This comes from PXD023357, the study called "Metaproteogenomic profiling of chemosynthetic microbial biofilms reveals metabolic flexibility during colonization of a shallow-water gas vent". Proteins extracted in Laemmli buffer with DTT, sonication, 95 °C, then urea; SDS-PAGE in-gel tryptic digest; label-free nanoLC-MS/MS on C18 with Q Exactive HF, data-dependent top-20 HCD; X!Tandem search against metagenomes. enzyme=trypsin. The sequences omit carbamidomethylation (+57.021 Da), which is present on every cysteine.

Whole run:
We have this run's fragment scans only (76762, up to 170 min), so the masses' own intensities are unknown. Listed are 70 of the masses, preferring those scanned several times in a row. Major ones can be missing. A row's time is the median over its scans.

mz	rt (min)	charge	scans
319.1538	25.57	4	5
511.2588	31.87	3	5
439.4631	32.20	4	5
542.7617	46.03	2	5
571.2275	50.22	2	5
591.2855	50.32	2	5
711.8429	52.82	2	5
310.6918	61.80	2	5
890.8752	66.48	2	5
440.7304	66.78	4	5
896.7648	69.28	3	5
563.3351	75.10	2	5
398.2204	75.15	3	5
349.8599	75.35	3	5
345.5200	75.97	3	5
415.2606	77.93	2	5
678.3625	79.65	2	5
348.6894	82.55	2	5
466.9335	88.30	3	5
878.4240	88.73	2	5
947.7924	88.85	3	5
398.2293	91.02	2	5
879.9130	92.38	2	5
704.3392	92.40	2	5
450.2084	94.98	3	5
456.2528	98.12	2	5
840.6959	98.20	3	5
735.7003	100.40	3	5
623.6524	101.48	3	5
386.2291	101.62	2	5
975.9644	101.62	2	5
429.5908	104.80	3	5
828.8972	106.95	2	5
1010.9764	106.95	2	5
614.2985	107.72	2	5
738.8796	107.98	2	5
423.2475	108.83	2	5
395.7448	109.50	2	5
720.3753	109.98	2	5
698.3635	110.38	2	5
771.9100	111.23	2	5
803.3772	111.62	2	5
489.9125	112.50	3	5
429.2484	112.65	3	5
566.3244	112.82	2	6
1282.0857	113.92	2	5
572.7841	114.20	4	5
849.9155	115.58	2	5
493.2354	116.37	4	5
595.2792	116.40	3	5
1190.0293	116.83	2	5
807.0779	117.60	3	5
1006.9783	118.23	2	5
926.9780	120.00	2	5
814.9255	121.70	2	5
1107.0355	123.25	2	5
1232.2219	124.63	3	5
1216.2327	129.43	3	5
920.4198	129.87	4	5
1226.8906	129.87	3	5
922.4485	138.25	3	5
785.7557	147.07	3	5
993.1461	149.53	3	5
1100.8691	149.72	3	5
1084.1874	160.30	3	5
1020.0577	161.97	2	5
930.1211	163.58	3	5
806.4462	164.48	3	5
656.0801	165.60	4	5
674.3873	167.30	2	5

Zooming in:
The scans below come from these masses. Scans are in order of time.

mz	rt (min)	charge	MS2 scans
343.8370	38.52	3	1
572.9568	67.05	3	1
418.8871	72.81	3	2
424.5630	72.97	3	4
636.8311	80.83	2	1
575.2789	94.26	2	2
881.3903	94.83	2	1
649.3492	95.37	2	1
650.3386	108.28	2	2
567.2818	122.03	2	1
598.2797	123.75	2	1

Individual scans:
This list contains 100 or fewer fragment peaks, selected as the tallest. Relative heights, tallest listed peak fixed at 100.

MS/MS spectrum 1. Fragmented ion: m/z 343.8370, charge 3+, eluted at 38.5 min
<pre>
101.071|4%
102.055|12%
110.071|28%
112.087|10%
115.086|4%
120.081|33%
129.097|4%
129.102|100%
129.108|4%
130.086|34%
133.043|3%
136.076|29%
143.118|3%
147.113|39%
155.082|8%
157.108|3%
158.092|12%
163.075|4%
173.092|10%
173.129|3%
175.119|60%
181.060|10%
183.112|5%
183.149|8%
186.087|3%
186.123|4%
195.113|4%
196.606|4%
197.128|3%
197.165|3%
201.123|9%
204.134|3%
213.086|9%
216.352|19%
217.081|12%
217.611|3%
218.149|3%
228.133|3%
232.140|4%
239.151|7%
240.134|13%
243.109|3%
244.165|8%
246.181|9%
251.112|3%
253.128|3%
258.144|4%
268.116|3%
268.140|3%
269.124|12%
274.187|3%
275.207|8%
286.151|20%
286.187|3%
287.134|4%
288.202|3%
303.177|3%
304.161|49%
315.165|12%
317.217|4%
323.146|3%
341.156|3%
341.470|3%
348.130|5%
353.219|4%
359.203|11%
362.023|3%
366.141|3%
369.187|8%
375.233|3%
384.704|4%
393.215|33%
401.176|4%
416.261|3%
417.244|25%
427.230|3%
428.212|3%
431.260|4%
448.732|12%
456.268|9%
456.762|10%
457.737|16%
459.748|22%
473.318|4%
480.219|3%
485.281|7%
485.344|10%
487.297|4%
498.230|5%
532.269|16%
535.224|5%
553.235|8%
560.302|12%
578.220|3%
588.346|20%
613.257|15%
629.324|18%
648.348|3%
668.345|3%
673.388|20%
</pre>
Call: DERPDIER [very strong, 99%]
Matched peaks:
m/z 102.055: Imm-E
m/z 112.087: Imm-R-NH3
m/z 157.108: y1-H2O
m/z 158.092: y1-NH3
m/z 175.119: y1
m/z 217.081: a2
m/z 286.151: y2-H2O
m/z 287.134: y2-NH3
m/z 304.161: y2
m/z 315.165: y5++
m/z 369.187: internal RPD
m/z 384.704: y6-NH3++
m/z 393.215: y6++
m/z 401.176: b3
m/z 417.244: y3
m/z 448.732: y7-H2O++
m/z 457.737: y7++
m/z 480.219: b4-H2O
m/z 498.230: b4
m/z 532.269: y4
m/z 613.257: b5
m/z 629.324: y5

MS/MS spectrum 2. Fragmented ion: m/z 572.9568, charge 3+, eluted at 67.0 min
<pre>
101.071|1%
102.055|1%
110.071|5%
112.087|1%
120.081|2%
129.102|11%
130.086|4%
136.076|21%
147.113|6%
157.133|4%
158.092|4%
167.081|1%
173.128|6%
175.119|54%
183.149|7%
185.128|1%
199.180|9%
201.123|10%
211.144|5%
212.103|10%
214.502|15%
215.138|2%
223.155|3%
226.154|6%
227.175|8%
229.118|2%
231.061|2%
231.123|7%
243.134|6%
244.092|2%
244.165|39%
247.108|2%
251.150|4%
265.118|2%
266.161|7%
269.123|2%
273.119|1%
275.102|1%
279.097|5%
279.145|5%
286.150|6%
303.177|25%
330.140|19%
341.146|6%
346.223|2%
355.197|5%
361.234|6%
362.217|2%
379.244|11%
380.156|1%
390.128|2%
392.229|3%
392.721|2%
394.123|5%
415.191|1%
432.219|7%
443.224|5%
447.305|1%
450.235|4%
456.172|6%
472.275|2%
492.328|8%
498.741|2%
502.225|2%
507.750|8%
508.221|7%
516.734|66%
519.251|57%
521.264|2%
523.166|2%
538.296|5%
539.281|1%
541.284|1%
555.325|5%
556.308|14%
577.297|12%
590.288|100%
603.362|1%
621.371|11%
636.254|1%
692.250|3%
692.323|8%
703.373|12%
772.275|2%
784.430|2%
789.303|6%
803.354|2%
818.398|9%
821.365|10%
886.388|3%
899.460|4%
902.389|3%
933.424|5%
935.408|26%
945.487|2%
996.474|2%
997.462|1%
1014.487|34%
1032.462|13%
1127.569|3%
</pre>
Call: unidentified

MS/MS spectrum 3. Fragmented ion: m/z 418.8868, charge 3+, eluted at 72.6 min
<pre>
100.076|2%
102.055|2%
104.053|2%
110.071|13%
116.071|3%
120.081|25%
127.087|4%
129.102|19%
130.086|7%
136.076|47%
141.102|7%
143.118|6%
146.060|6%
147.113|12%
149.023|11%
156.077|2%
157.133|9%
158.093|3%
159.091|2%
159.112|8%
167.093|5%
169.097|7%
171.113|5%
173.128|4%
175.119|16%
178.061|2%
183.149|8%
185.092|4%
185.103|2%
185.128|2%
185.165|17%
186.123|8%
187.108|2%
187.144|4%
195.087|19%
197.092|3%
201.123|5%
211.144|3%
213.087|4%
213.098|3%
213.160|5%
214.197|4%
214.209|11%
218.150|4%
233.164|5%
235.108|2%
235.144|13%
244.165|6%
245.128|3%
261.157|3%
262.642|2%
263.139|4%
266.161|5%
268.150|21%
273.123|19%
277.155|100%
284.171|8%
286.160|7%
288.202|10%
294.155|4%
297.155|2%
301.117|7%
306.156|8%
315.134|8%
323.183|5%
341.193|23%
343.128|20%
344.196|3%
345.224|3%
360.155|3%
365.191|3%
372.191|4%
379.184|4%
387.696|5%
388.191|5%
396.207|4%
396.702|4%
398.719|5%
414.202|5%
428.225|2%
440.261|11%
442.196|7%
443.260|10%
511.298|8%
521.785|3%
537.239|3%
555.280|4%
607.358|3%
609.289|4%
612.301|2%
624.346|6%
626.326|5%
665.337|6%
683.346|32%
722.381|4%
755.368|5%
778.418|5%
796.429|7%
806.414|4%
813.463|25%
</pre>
Call: N[Ammonia-loss]VYVIGDAVGHK [moderate, 70%]
Matched peaks:
m/z 110.071: Imm-H
m/z 129.102: y1-H2O
m/z 130.086: y1-NH3
m/z 136.076: Imm-Y
m/z 147.113: y1
m/z 169.097: a2
m/z 197.092: b2
m/z 266.161: y2-H2O
m/z 284.171: y2
m/z 294.155: internal VGH
m/z 323.183: y3-H2O
m/z 341.193: y3
m/z 343.128: b3-NH3
m/z 360.155: b3
m/z 365.191: internal AVGH
m/z 398.719: y8++
m/z 440.261: y4
m/z 442.196: b4-NH3
m/z 511.298: y5
m/z 555.280: b5-NH3
m/z 612.301: b6-NH3
m/z 626.326: y6
m/z 665.337: y7-H2O
m/z 683.346: y7
m/z 778.418: y8-H2O
m/z 796.429: y8

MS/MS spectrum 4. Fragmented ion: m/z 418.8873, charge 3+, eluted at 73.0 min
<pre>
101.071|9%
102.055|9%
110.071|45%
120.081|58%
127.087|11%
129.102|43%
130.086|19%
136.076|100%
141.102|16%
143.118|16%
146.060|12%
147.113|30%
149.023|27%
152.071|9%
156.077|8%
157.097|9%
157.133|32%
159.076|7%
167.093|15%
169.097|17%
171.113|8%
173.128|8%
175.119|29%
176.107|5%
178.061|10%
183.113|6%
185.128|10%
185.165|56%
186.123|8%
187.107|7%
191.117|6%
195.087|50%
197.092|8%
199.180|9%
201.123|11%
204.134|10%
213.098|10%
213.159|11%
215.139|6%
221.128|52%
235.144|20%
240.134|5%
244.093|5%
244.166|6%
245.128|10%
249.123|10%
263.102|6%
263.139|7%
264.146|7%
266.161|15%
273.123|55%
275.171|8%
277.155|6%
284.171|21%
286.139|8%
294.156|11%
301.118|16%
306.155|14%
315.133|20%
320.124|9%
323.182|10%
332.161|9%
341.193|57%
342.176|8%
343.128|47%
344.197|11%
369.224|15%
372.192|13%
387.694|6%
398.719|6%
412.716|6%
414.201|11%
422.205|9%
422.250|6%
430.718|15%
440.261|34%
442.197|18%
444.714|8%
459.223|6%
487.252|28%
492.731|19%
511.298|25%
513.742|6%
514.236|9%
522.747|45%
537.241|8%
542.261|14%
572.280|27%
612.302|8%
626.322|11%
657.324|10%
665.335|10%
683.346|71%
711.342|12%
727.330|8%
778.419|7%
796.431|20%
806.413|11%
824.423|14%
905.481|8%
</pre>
Call: N[Ammonia-loss]VYVIGDAVGHK [moderate, 70%]
Matched peaks:
m/z 110.071: Imm-H
m/z 129.102: y1-H2O
m/z 130.086: y1-NH3
m/z 136.076: Imm-Y
m/z 147.113: y1
m/z 169.097: a2
m/z 197.092: b2
m/z 244.093: internal GDA
m/z 266.161: y2-H2O
m/z 284.171: y2
m/z 286.139: internal IGD
m/z 294.156: internal VGH
m/z 323.182: y3-H2O
m/z 332.161: a3
m/z 341.193: y3
m/z 342.176: y7++
m/z 343.128: b3-NH3
m/z 398.719: y8++
m/z 422.250: y4-H2O
m/z 440.261: y4
m/z 442.197: b4-NH3
m/z 459.223: b4
m/z 511.298: y5
m/z 612.302: b6-NH3
m/z 626.322: y6
m/z 665.335: y7-H2O
m/z 683.346: y7
m/z 727.330: b7-NH3
m/z 778.419: y8-H2O
m/z 796.431: y8

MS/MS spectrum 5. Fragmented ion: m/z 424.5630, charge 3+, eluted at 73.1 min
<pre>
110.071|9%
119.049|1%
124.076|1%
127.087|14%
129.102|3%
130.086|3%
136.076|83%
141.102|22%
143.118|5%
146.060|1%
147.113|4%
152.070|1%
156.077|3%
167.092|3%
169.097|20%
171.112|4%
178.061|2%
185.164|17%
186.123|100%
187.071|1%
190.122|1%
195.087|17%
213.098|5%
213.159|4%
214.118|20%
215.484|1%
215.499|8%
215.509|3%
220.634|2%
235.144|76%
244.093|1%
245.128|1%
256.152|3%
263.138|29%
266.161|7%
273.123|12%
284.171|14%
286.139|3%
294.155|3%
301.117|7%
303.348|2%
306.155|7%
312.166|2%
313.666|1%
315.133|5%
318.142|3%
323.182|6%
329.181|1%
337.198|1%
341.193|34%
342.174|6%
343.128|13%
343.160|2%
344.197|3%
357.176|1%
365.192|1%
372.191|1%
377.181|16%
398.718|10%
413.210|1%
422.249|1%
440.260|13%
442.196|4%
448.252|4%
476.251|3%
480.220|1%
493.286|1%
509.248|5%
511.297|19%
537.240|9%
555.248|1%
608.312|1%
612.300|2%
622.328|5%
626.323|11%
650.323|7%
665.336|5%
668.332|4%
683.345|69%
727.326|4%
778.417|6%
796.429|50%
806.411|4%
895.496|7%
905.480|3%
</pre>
Call: NVYVIGDAVGHK [very strong, 99%]
Matched peaks:
m/z 110.071: Imm-H
m/z 129.102: y1-H2O
m/z 130.086: y1-NH3
m/z 136.076: Imm-Y
m/z 143.118: internal IG-CO
m/z 147.113: y1
m/z 167.092: internal GH-CO
m/z 171.112: internal IG
m/z 185.164: internal VI-CO
m/z 186.123: a2
m/z 187.071: internal DA
m/z 195.087: internal GH
m/z 213.159: internal VI
m/z 214.118: b2
m/z 220.634: y4++
m/z 235.144: internal VY-CO
m/z 244.093: internal GDA
m/z 256.152: y5++
m/z 263.138: internal VY
m/z 266.161: y2-H2O
m/z 284.171: y2
m/z 286.139: internal IGD
m/z 294.155: internal VGH
m/z 313.666: y6++
m/z 323.182: y3-H2O
m/z 341.193: y3
m/z 342.174: y7++
m/z 343.160: internal GDAV
m/z 357.176: internal IGDA
m/z 365.192: internal AVGH
m/z 377.181: b3
m/z 398.718: y8++
m/z 422.249: y4-H2O
m/z 440.260: y4
m/z 448.252: y9++
m/z 476.251: b4
m/z 511.297: y5
m/z 608.312: y6-H2O
m/z 626.323: y6
m/z 665.336: y7-H2O
m/z 683.345: y7
m/z 778.417: y8-H2O
m/z 796.429: y8
m/z 895.496: y9

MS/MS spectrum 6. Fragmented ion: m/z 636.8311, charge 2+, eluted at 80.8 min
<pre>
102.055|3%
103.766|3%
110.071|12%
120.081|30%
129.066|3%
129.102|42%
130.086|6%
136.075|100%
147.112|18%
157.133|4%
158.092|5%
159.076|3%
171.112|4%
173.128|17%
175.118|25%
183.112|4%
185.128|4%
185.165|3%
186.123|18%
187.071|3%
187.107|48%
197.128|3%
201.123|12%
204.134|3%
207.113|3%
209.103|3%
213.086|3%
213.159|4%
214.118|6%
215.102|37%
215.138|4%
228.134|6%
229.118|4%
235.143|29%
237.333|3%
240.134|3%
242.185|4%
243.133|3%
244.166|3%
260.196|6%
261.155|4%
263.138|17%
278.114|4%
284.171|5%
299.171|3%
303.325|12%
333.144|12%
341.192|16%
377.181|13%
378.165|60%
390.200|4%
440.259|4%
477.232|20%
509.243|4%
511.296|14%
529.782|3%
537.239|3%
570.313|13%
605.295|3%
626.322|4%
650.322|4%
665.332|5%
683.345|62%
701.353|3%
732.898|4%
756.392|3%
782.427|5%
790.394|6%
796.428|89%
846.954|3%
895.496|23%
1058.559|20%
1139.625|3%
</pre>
Against scan 5, the neutral mass is about 0.98 Da heavier. Recurring here: that scan's y2, y3, y4, y5, y6, y7, y8 and y9. Moved by the same mass: scan 5's b2 to 215.102, b3 to 378.165, b4 to 477.232.
Call: N[Deamidated]VYVIGDAVGHK [very strong, 98%]
Matched peaks:
m/z 110.071: Imm-H
m/z 129.102: y1-H2O
m/z 130.086: y1-NH3
m/z 136.075: Imm-Y
m/z 147.112: y1
m/z 159.076: internal DA-CO
m/z 171.112: internal IG
m/z 185.165: internal VI-CO
m/z 187.071: internal DA
m/z 187.107: a2
m/z 213.159: internal VI
m/z 215.102: b2
m/z 228.134: internal AVG
m/z 235.143: internal VY-CO
m/z 263.138: internal VY
m/z 284.171: y2
m/z 341.192: y3
m/z 378.165: b3
m/z 390.200: y8-NH3++
m/z 440.259: y4
m/z 477.232: b4
m/z 511.296: y5
m/z 529.782: y10++
m/z 570.313: y11-H2O++
m/z 626.322: y6
m/z 665.332: y7-H2O
m/z 683.345: y7
m/z 796.428: y8
m/z 895.496: y9
m/z 1058.559: y10
m/z 1139.625: y11-H2O

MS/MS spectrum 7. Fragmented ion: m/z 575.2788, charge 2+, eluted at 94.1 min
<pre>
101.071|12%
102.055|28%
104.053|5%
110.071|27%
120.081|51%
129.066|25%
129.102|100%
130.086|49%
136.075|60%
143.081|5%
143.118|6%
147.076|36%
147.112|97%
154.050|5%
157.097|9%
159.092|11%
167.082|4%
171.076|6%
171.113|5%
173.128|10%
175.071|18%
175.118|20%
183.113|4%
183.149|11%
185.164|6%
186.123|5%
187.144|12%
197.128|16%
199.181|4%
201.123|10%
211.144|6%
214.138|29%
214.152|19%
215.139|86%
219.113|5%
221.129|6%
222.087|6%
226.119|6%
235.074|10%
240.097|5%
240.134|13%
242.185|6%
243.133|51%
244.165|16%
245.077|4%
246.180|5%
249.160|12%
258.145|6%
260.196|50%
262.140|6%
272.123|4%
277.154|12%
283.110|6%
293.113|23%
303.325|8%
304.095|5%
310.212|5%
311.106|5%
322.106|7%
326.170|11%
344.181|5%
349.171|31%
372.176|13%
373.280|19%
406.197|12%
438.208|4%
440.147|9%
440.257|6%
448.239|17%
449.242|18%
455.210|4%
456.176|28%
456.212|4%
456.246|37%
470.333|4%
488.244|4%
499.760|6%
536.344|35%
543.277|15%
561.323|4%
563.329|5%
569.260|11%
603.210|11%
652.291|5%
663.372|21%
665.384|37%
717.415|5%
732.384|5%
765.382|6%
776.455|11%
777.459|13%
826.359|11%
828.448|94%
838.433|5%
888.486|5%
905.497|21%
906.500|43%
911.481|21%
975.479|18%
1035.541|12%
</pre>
Call: SSM[Oxidation]YEYLLK [very strong, 99%]
Matched peaks:
m/z 102.055: Imm-E
m/z 104.053: Imm-M
m/z 129.102: y1-H2O
m/z 130.086: y1-NH3
m/z 136.075: Imm-Y
m/z 147.076: a2
m/z 147.112: y1
m/z 175.071: b2
m/z 242.185: y2-H2O
m/z 260.196: y2
m/z 304.095: b3-H2O
m/z 322.106: b3
m/z 373.280: y3
m/z 406.197: internal EYL
m/z 440.147: internal M[Oxidation]YE
m/z 456.176: internal YEY
m/z 456.246: y7-CH4SO++
m/z 488.244: y7++
m/z 536.344: y4
m/z 543.277: prec-CH4SO++
m/z 569.260: internal YEYL
m/z 603.210: internal M[Oxidation]YEY
m/z 665.384: y5
m/z 826.359: b7-CH4SO
m/z 828.448: y6
m/z 911.481: y7-CH4SO
m/z 975.479: y7

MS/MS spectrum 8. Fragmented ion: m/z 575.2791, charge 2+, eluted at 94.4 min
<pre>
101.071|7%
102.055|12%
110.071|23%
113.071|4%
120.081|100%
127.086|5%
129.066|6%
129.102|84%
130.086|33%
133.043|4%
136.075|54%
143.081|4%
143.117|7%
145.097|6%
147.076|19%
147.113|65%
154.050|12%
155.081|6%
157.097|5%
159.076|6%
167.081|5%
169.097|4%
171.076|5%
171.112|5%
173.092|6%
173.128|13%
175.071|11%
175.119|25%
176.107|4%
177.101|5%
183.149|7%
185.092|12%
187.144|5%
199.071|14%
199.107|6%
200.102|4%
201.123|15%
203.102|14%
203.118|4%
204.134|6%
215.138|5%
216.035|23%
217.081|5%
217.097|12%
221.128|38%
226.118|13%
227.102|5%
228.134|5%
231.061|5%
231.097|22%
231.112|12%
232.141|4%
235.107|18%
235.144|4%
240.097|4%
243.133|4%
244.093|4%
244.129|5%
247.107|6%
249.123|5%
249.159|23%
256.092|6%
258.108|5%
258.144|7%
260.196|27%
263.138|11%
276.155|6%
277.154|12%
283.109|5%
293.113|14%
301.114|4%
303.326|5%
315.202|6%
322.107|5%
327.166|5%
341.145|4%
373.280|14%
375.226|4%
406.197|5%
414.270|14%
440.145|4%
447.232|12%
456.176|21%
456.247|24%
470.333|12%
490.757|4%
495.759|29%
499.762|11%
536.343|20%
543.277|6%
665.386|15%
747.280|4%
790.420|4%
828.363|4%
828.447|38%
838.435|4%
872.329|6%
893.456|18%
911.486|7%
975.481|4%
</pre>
Same precursor as scan 7 and at about the same time. Shared peaks include scan 7's b3, y1, y2, y3, y4, y5, y6 and y7.
Call: SSM[Oxidation]YEYLLK [very strong, 99%]
Matched peaks:
m/z 102.055: Imm-E
m/z 129.102: y1-H2O
m/z 130.086: y1-NH3
m/z 136.075: Imm-Y
m/z 147.076: a2
m/z 147.113: y1
m/z 175.071: b2
m/z 258.108: b3-CH4SO
m/z 260.196: y2
m/z 322.107: b3
m/z 373.280: y3
m/z 406.197: internal EYL
m/z 440.145: internal M[Oxidation]YE
m/z 456.176: internal YEY
m/z 536.343: y4
m/z 543.277: prec-CH4SO++
m/z 665.386: y5
m/z 828.447: y6
m/z 911.486: y7-CH4SO
m/z 975.481: y7

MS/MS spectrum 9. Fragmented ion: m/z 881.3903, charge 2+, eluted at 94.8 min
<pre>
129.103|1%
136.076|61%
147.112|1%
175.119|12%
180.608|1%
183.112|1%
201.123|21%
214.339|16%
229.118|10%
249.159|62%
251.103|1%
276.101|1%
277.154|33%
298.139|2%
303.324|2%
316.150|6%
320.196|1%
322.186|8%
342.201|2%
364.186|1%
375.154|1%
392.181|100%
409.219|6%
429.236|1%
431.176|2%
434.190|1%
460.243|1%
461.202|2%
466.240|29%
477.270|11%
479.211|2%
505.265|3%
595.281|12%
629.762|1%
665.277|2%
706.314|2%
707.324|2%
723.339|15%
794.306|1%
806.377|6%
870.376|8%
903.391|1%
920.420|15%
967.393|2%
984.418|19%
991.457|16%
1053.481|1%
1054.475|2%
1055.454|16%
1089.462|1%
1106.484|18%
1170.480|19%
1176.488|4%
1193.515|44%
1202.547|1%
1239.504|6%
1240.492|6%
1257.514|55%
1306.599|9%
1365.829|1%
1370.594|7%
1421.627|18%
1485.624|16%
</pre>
Call: YLDISDANM[Oxidation]QEGSFR [very strong, 99%]
Matched peaks:
m/z 136.076: Imm-Y
m/z 175.119: y1
m/z 183.112: internal IS-H2O
m/z 201.123: internal IS
m/z 229.118: internal LD
m/z 249.159: a2
m/z 276.101: internal M[Oxidation]Q
m/z 277.154: b2
m/z 298.139: internal DIS-H2O
m/z 316.150: internal DIS
m/z 322.186: y2
m/z 342.201: internal LDI
m/z 364.186: a3
m/z 392.181: b3
m/z 409.219: y3
m/z 429.236: internal LDIS
m/z 431.176: internal DISD
m/z 466.240: y4
m/z 477.270: a4
m/z 505.265: b4
m/z 595.281: y5
m/z 706.314: y6-NH3
m/z 707.324: b6
m/z 723.339: y6
m/z 806.377: y7-CH4SO
m/z 870.376: y7
m/z 920.420: y8-CH4SO
m/z 967.393: y8-NH3
m/z 984.418: y8
m/z 991.457: y9-CH4SO
m/z 1055.454: y9
m/z 1106.484: y10-CH4SO
m/z 1170.480: y10
m/z 1193.515: y11-CH4SO
m/z 1239.504: y11-H2O
m/z 1240.492: y11-NH3
m/z 1257.514: y11
m/z 1306.599: y12-CH4SO
m/z 1370.594: y12
m/z 1421.627: y13-CH4SO
m/z 1485.624: y13

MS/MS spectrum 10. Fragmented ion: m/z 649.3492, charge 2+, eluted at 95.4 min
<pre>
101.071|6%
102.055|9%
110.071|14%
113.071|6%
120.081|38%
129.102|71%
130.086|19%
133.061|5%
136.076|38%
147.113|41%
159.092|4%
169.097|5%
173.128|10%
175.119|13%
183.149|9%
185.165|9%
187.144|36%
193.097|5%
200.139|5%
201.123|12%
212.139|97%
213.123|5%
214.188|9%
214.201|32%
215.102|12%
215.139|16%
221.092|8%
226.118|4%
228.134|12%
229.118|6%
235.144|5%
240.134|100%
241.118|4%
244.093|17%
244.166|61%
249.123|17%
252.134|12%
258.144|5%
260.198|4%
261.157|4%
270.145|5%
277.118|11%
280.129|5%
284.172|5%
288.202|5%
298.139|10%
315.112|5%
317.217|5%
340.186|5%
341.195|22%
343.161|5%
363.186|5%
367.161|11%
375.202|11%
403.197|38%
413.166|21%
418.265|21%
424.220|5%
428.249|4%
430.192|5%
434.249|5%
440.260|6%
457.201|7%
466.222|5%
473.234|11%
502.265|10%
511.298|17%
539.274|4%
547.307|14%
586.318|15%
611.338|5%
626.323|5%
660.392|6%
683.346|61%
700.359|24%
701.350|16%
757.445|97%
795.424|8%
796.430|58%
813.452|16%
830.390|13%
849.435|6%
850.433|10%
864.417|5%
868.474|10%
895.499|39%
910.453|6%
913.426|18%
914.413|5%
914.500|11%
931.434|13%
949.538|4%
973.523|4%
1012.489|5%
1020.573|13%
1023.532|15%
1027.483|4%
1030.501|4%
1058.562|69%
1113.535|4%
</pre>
Relative to scan 5, the neutral mass is about 26.02 Da heavier. The peaks in common include scan 5's y2, y3, y4, y5, y6, y7, y8 and y9. Moved by the same mass: scan 5's b2 to 240.134, b3 to 403.197, b4 to 502.265.
Call: [Delta:H(2)C(2)]-NVYVIGDAVGHK [strong, 85%]
Matched peaks:
m/z 110.071: Imm-H
m/z 113.071: a1
m/z 129.102: y1-H2O
m/z 130.086: y1-NH3
m/z 136.076: Imm-Y
m/z 147.113: y1
m/z 212.139: a2
m/z 228.134: internal AVG
m/z 240.134: b2
m/z 244.093: internal GDA
m/z 284.172: y2
m/z 341.195: y3
m/z 343.161: internal GDAV
m/z 375.202: a3
m/z 403.197: b3
m/z 440.260: y4
m/z 502.265: b4
m/z 511.298: y5
m/z 626.323: y6
m/z 683.346: y7
m/z 796.430: y8
m/z 895.499: y9
m/z 1058.562: y10

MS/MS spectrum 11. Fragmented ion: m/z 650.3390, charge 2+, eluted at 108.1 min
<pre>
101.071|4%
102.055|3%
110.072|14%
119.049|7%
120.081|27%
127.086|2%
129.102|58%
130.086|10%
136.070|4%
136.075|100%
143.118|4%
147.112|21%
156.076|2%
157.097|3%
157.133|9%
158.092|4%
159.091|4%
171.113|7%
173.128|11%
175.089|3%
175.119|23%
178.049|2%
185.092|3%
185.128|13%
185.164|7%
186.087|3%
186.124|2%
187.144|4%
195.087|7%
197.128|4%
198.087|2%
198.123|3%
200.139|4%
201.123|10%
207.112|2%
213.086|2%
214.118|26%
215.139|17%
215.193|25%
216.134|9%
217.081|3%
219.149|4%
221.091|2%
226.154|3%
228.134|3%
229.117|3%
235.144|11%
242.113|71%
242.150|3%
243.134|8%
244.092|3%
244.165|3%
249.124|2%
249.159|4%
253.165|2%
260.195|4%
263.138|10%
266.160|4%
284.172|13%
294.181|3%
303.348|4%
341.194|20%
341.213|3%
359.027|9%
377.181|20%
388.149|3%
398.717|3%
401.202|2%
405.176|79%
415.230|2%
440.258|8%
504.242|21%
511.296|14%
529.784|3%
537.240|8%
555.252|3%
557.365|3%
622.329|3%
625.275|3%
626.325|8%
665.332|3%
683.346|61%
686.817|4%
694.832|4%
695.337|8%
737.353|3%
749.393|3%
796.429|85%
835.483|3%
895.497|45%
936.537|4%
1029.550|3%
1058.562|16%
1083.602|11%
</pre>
Relative to scan 5, this peptide measures about 28.00 Da heavier. Recurring here: scan 5's y3, y4, y5, y6, y7, y8, y8++ and y9. Moved by the same mass: that scan's b2 to 242.113, b3 to 405.176, b4 to 504.242.
Call: [Formyl]-NVYVIGDAVGHK [strong, 90%]
Matched peaks:
m/z 110.072: Imm-H
m/z 129.102: y1-H2O
m/z 130.086: y1-NH3
m/z 136.075: Imm-Y
m/z 143.118: internal IG-CO
m/z 147.112: y1
m/z 157.097: internal VG
m/z 171.113: internal IG
m/z 195.087: internal GH
m/z 214.118: a2
m/z 228.134: internal AVG
m/z 235.144: internal VY-CO
m/z 242.113: b2
m/z 244.092: internal GDA
m/z 263.138: internal VY
m/z 266.160: y2-H2O
m/z 284.172: y2
m/z 341.194: y3
m/z 377.181: a3
m/z 388.149: b3-NH3
m/z 398.717: y8++
m/z 405.176: b3
m/z 440.258: y4
m/z 504.242: b4
m/z 511.296: y5
m/z 529.784: y10++
m/z 626.325: y6
m/z 665.332: y7-H2O
m/z 683.346: y7
m/z 796.429: y8
m/z 895.497: y9
m/z 1058.562: y10

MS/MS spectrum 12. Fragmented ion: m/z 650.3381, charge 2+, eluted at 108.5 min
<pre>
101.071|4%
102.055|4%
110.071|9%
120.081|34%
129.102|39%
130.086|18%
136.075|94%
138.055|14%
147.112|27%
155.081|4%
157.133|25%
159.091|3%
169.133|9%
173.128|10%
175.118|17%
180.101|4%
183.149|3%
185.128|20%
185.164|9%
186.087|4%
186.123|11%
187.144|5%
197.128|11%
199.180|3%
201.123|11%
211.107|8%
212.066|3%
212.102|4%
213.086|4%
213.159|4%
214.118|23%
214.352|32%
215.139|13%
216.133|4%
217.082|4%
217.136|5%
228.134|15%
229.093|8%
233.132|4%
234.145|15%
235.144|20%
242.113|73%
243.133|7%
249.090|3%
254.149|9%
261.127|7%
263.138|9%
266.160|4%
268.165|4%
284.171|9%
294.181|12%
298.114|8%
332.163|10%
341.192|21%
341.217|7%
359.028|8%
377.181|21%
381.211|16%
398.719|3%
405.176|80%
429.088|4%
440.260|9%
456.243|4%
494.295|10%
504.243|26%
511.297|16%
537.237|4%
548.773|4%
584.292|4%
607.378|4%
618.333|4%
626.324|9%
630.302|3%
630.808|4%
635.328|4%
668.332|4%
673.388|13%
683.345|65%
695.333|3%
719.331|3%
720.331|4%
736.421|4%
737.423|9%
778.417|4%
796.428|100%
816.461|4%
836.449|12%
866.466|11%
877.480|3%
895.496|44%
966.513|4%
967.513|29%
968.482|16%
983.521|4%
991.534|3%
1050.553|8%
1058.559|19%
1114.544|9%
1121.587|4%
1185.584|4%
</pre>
Same precursor as scan 11 and at about the same time. Recurring here: scan 11's y4, y5, y6, y7, y8, y8++, y9 and y10.
Call: [Formyl]-NVYVIGDAVGHK [strong, 90%]
Matched peaks:
m/z 110.071: Imm-H
m/z 129.102: y1-H2O
m/z 130.086: y1-NH3
m/z 136.075: Imm-Y
m/z 147.112: y1
m/z 185.164: internal VI-CO
m/z 213.159: internal VI
m/z 214.118: a2
m/z 228.134: internal AVG
m/z 235.144: internal VY-CO
m/z 242.113: b2
m/z 263.138: internal VY
m/z 266.160: y2-H2O
m/z 284.171: y2
m/z 341.192: y3
m/z 377.181: a3
m/z 398.719: y8++
m/z 405.176: b3
m/z 440.260: y4
m/z 504.243: b4
m/z 511.297: y5
m/z 626.324: y6
m/z 683.345: y7
m/z 778.417: y8-H2O
m/z 796.428: y8
m/z 877.480: y9-H2O
m/z 895.496: y9
m/z 1058.559: y10

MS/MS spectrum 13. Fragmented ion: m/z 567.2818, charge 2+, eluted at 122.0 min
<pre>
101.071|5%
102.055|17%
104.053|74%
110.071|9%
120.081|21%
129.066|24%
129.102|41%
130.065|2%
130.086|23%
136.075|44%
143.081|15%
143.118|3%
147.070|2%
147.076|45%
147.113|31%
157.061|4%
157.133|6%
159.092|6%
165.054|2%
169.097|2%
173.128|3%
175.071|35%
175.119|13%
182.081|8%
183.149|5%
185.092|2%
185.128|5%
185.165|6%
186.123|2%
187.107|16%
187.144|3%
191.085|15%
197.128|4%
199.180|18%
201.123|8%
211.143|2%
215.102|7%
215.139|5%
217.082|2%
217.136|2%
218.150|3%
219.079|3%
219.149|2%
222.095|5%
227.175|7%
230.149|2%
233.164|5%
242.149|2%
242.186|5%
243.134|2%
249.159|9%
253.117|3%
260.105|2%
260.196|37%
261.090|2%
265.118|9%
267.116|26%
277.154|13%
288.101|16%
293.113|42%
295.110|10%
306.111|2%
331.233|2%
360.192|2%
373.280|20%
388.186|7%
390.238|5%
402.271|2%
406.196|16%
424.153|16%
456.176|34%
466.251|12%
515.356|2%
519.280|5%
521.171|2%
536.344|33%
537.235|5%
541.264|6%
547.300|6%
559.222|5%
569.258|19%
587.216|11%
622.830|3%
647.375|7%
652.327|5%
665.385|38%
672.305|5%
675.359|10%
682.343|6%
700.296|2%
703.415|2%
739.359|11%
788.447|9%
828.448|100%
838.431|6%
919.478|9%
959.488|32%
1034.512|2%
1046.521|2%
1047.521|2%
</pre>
Relative to scan 7, the neutral mass is about 15.99 Da lighter. Shared peaks include that scan's b2, y1, y2, y3, y4, y5 and y6. Moved by the same mass: scan 7's b3 to 306.111, y7 to 959.488.
Call: SSMYEYLLK [very strong, 99%]
Matched peaks:
m/z 102.055: Imm-E
m/z 104.053: Imm-M
m/z 129.102: y1-H2O
m/z 130.086: y1-NH3
m/z 136.075: Imm-Y
m/z 147.076: a2
m/z 147.113: y1
m/z 157.061: b2-H2O
m/z 175.071: b2
m/z 191.085: internal SM-CO
m/z 199.180: internal LL-CO
m/z 219.079: internal SM
m/z 227.175: internal LL
m/z 242.186: y2-H2O
m/z 249.159: internal YL-CO
m/z 260.196: y2
m/z 265.118: internal YE-CO
m/z 267.116: internal MY-CO
m/z 277.154: internal YL
m/z 288.101: b3-H2O
m/z 293.113: internal YE
m/z 295.110: internal MY
m/z 306.111: b3
m/z 373.280: y3
m/z 388.186: internal EYL-H2O
m/z 390.238: internal YLL
m/z 406.196: internal EYL
m/z 424.153: internal MYE
m/z 456.176: internal YEY
m/z 519.280: internal EYLL
m/z 536.344: y4
m/z 569.258: internal YEYL
m/z 587.216: internal MYEY
m/z 647.375: y5-H2O
m/z 665.385: y5
m/z 828.448: y6
m/z 959.488: y7
m/z 1046.521: y8
m/z 1047.521: y8 isotope

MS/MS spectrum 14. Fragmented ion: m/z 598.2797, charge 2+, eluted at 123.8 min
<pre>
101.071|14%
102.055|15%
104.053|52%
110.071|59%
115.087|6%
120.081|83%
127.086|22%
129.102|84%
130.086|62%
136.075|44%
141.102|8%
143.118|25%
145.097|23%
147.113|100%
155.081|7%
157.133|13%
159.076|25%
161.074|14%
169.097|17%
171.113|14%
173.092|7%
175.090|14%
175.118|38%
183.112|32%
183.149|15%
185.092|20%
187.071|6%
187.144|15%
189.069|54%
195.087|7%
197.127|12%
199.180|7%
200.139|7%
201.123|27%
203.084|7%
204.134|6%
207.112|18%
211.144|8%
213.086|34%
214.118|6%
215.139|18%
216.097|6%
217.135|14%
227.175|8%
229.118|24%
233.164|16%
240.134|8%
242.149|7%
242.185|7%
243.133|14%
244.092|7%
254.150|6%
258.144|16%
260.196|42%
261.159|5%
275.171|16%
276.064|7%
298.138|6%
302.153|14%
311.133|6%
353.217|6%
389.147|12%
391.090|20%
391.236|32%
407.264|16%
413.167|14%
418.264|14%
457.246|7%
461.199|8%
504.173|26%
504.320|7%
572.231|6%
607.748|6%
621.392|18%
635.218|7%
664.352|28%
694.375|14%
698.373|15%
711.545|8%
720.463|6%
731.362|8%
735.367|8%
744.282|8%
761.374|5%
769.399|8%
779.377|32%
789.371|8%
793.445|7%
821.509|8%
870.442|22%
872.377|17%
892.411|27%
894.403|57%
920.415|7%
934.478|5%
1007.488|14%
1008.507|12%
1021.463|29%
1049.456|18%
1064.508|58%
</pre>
Call: MGLDDCLMLK [very strong, 99%]
Matched peaks:
m/z 104.053: Imm-M
m/z 129.102: y1-H2O
m/z 130.086: y1-NH3
m/z 147.113: y1
m/z 161.074: a2
m/z 189.069: b2
m/z 242.185: y2-H2O
m/z 260.196: y2
m/z 302.153: b3
m/z 389.147: internal DCL
m/z 391.090: internal DDC
m/z 391.236: y3
m/z 504.173: internal LDDC
m/z 504.320: y4
m/z 664.352: y5
m/z 761.374: y6-H2O
m/z 779.377: y6
m/z 894.403: y7
m/z 1007.488: y8
m/z 1064.508: y9
Likely also present: TGTNTVTLFIK, 2+, precursor 597.84. Ions: b2 159.076, y3 407.264, y5 621.392, y6 720.463, y7 821.509

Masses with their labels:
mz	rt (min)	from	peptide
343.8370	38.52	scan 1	DERPDIER
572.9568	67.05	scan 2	unassigned
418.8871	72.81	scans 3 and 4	N[Ammonia-loss]VYVIGDAVGHK (uncertain)
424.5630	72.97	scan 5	NVYVIGDAVGHK
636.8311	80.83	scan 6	N[Deamidated]VYVIGDAVGHK
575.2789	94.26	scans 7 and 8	SSM[Oxidation]YEYLLK
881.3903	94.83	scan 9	YLDISDANM[Oxidation]QEGSFR
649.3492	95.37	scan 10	[Delta:H(2)C(2)]-NVYVIGDAVGHK
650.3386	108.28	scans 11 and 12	[Formyl]-NVYVIGDAVGHK
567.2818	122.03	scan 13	SSMYEYLLK
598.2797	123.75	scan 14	MGLDDCLMLK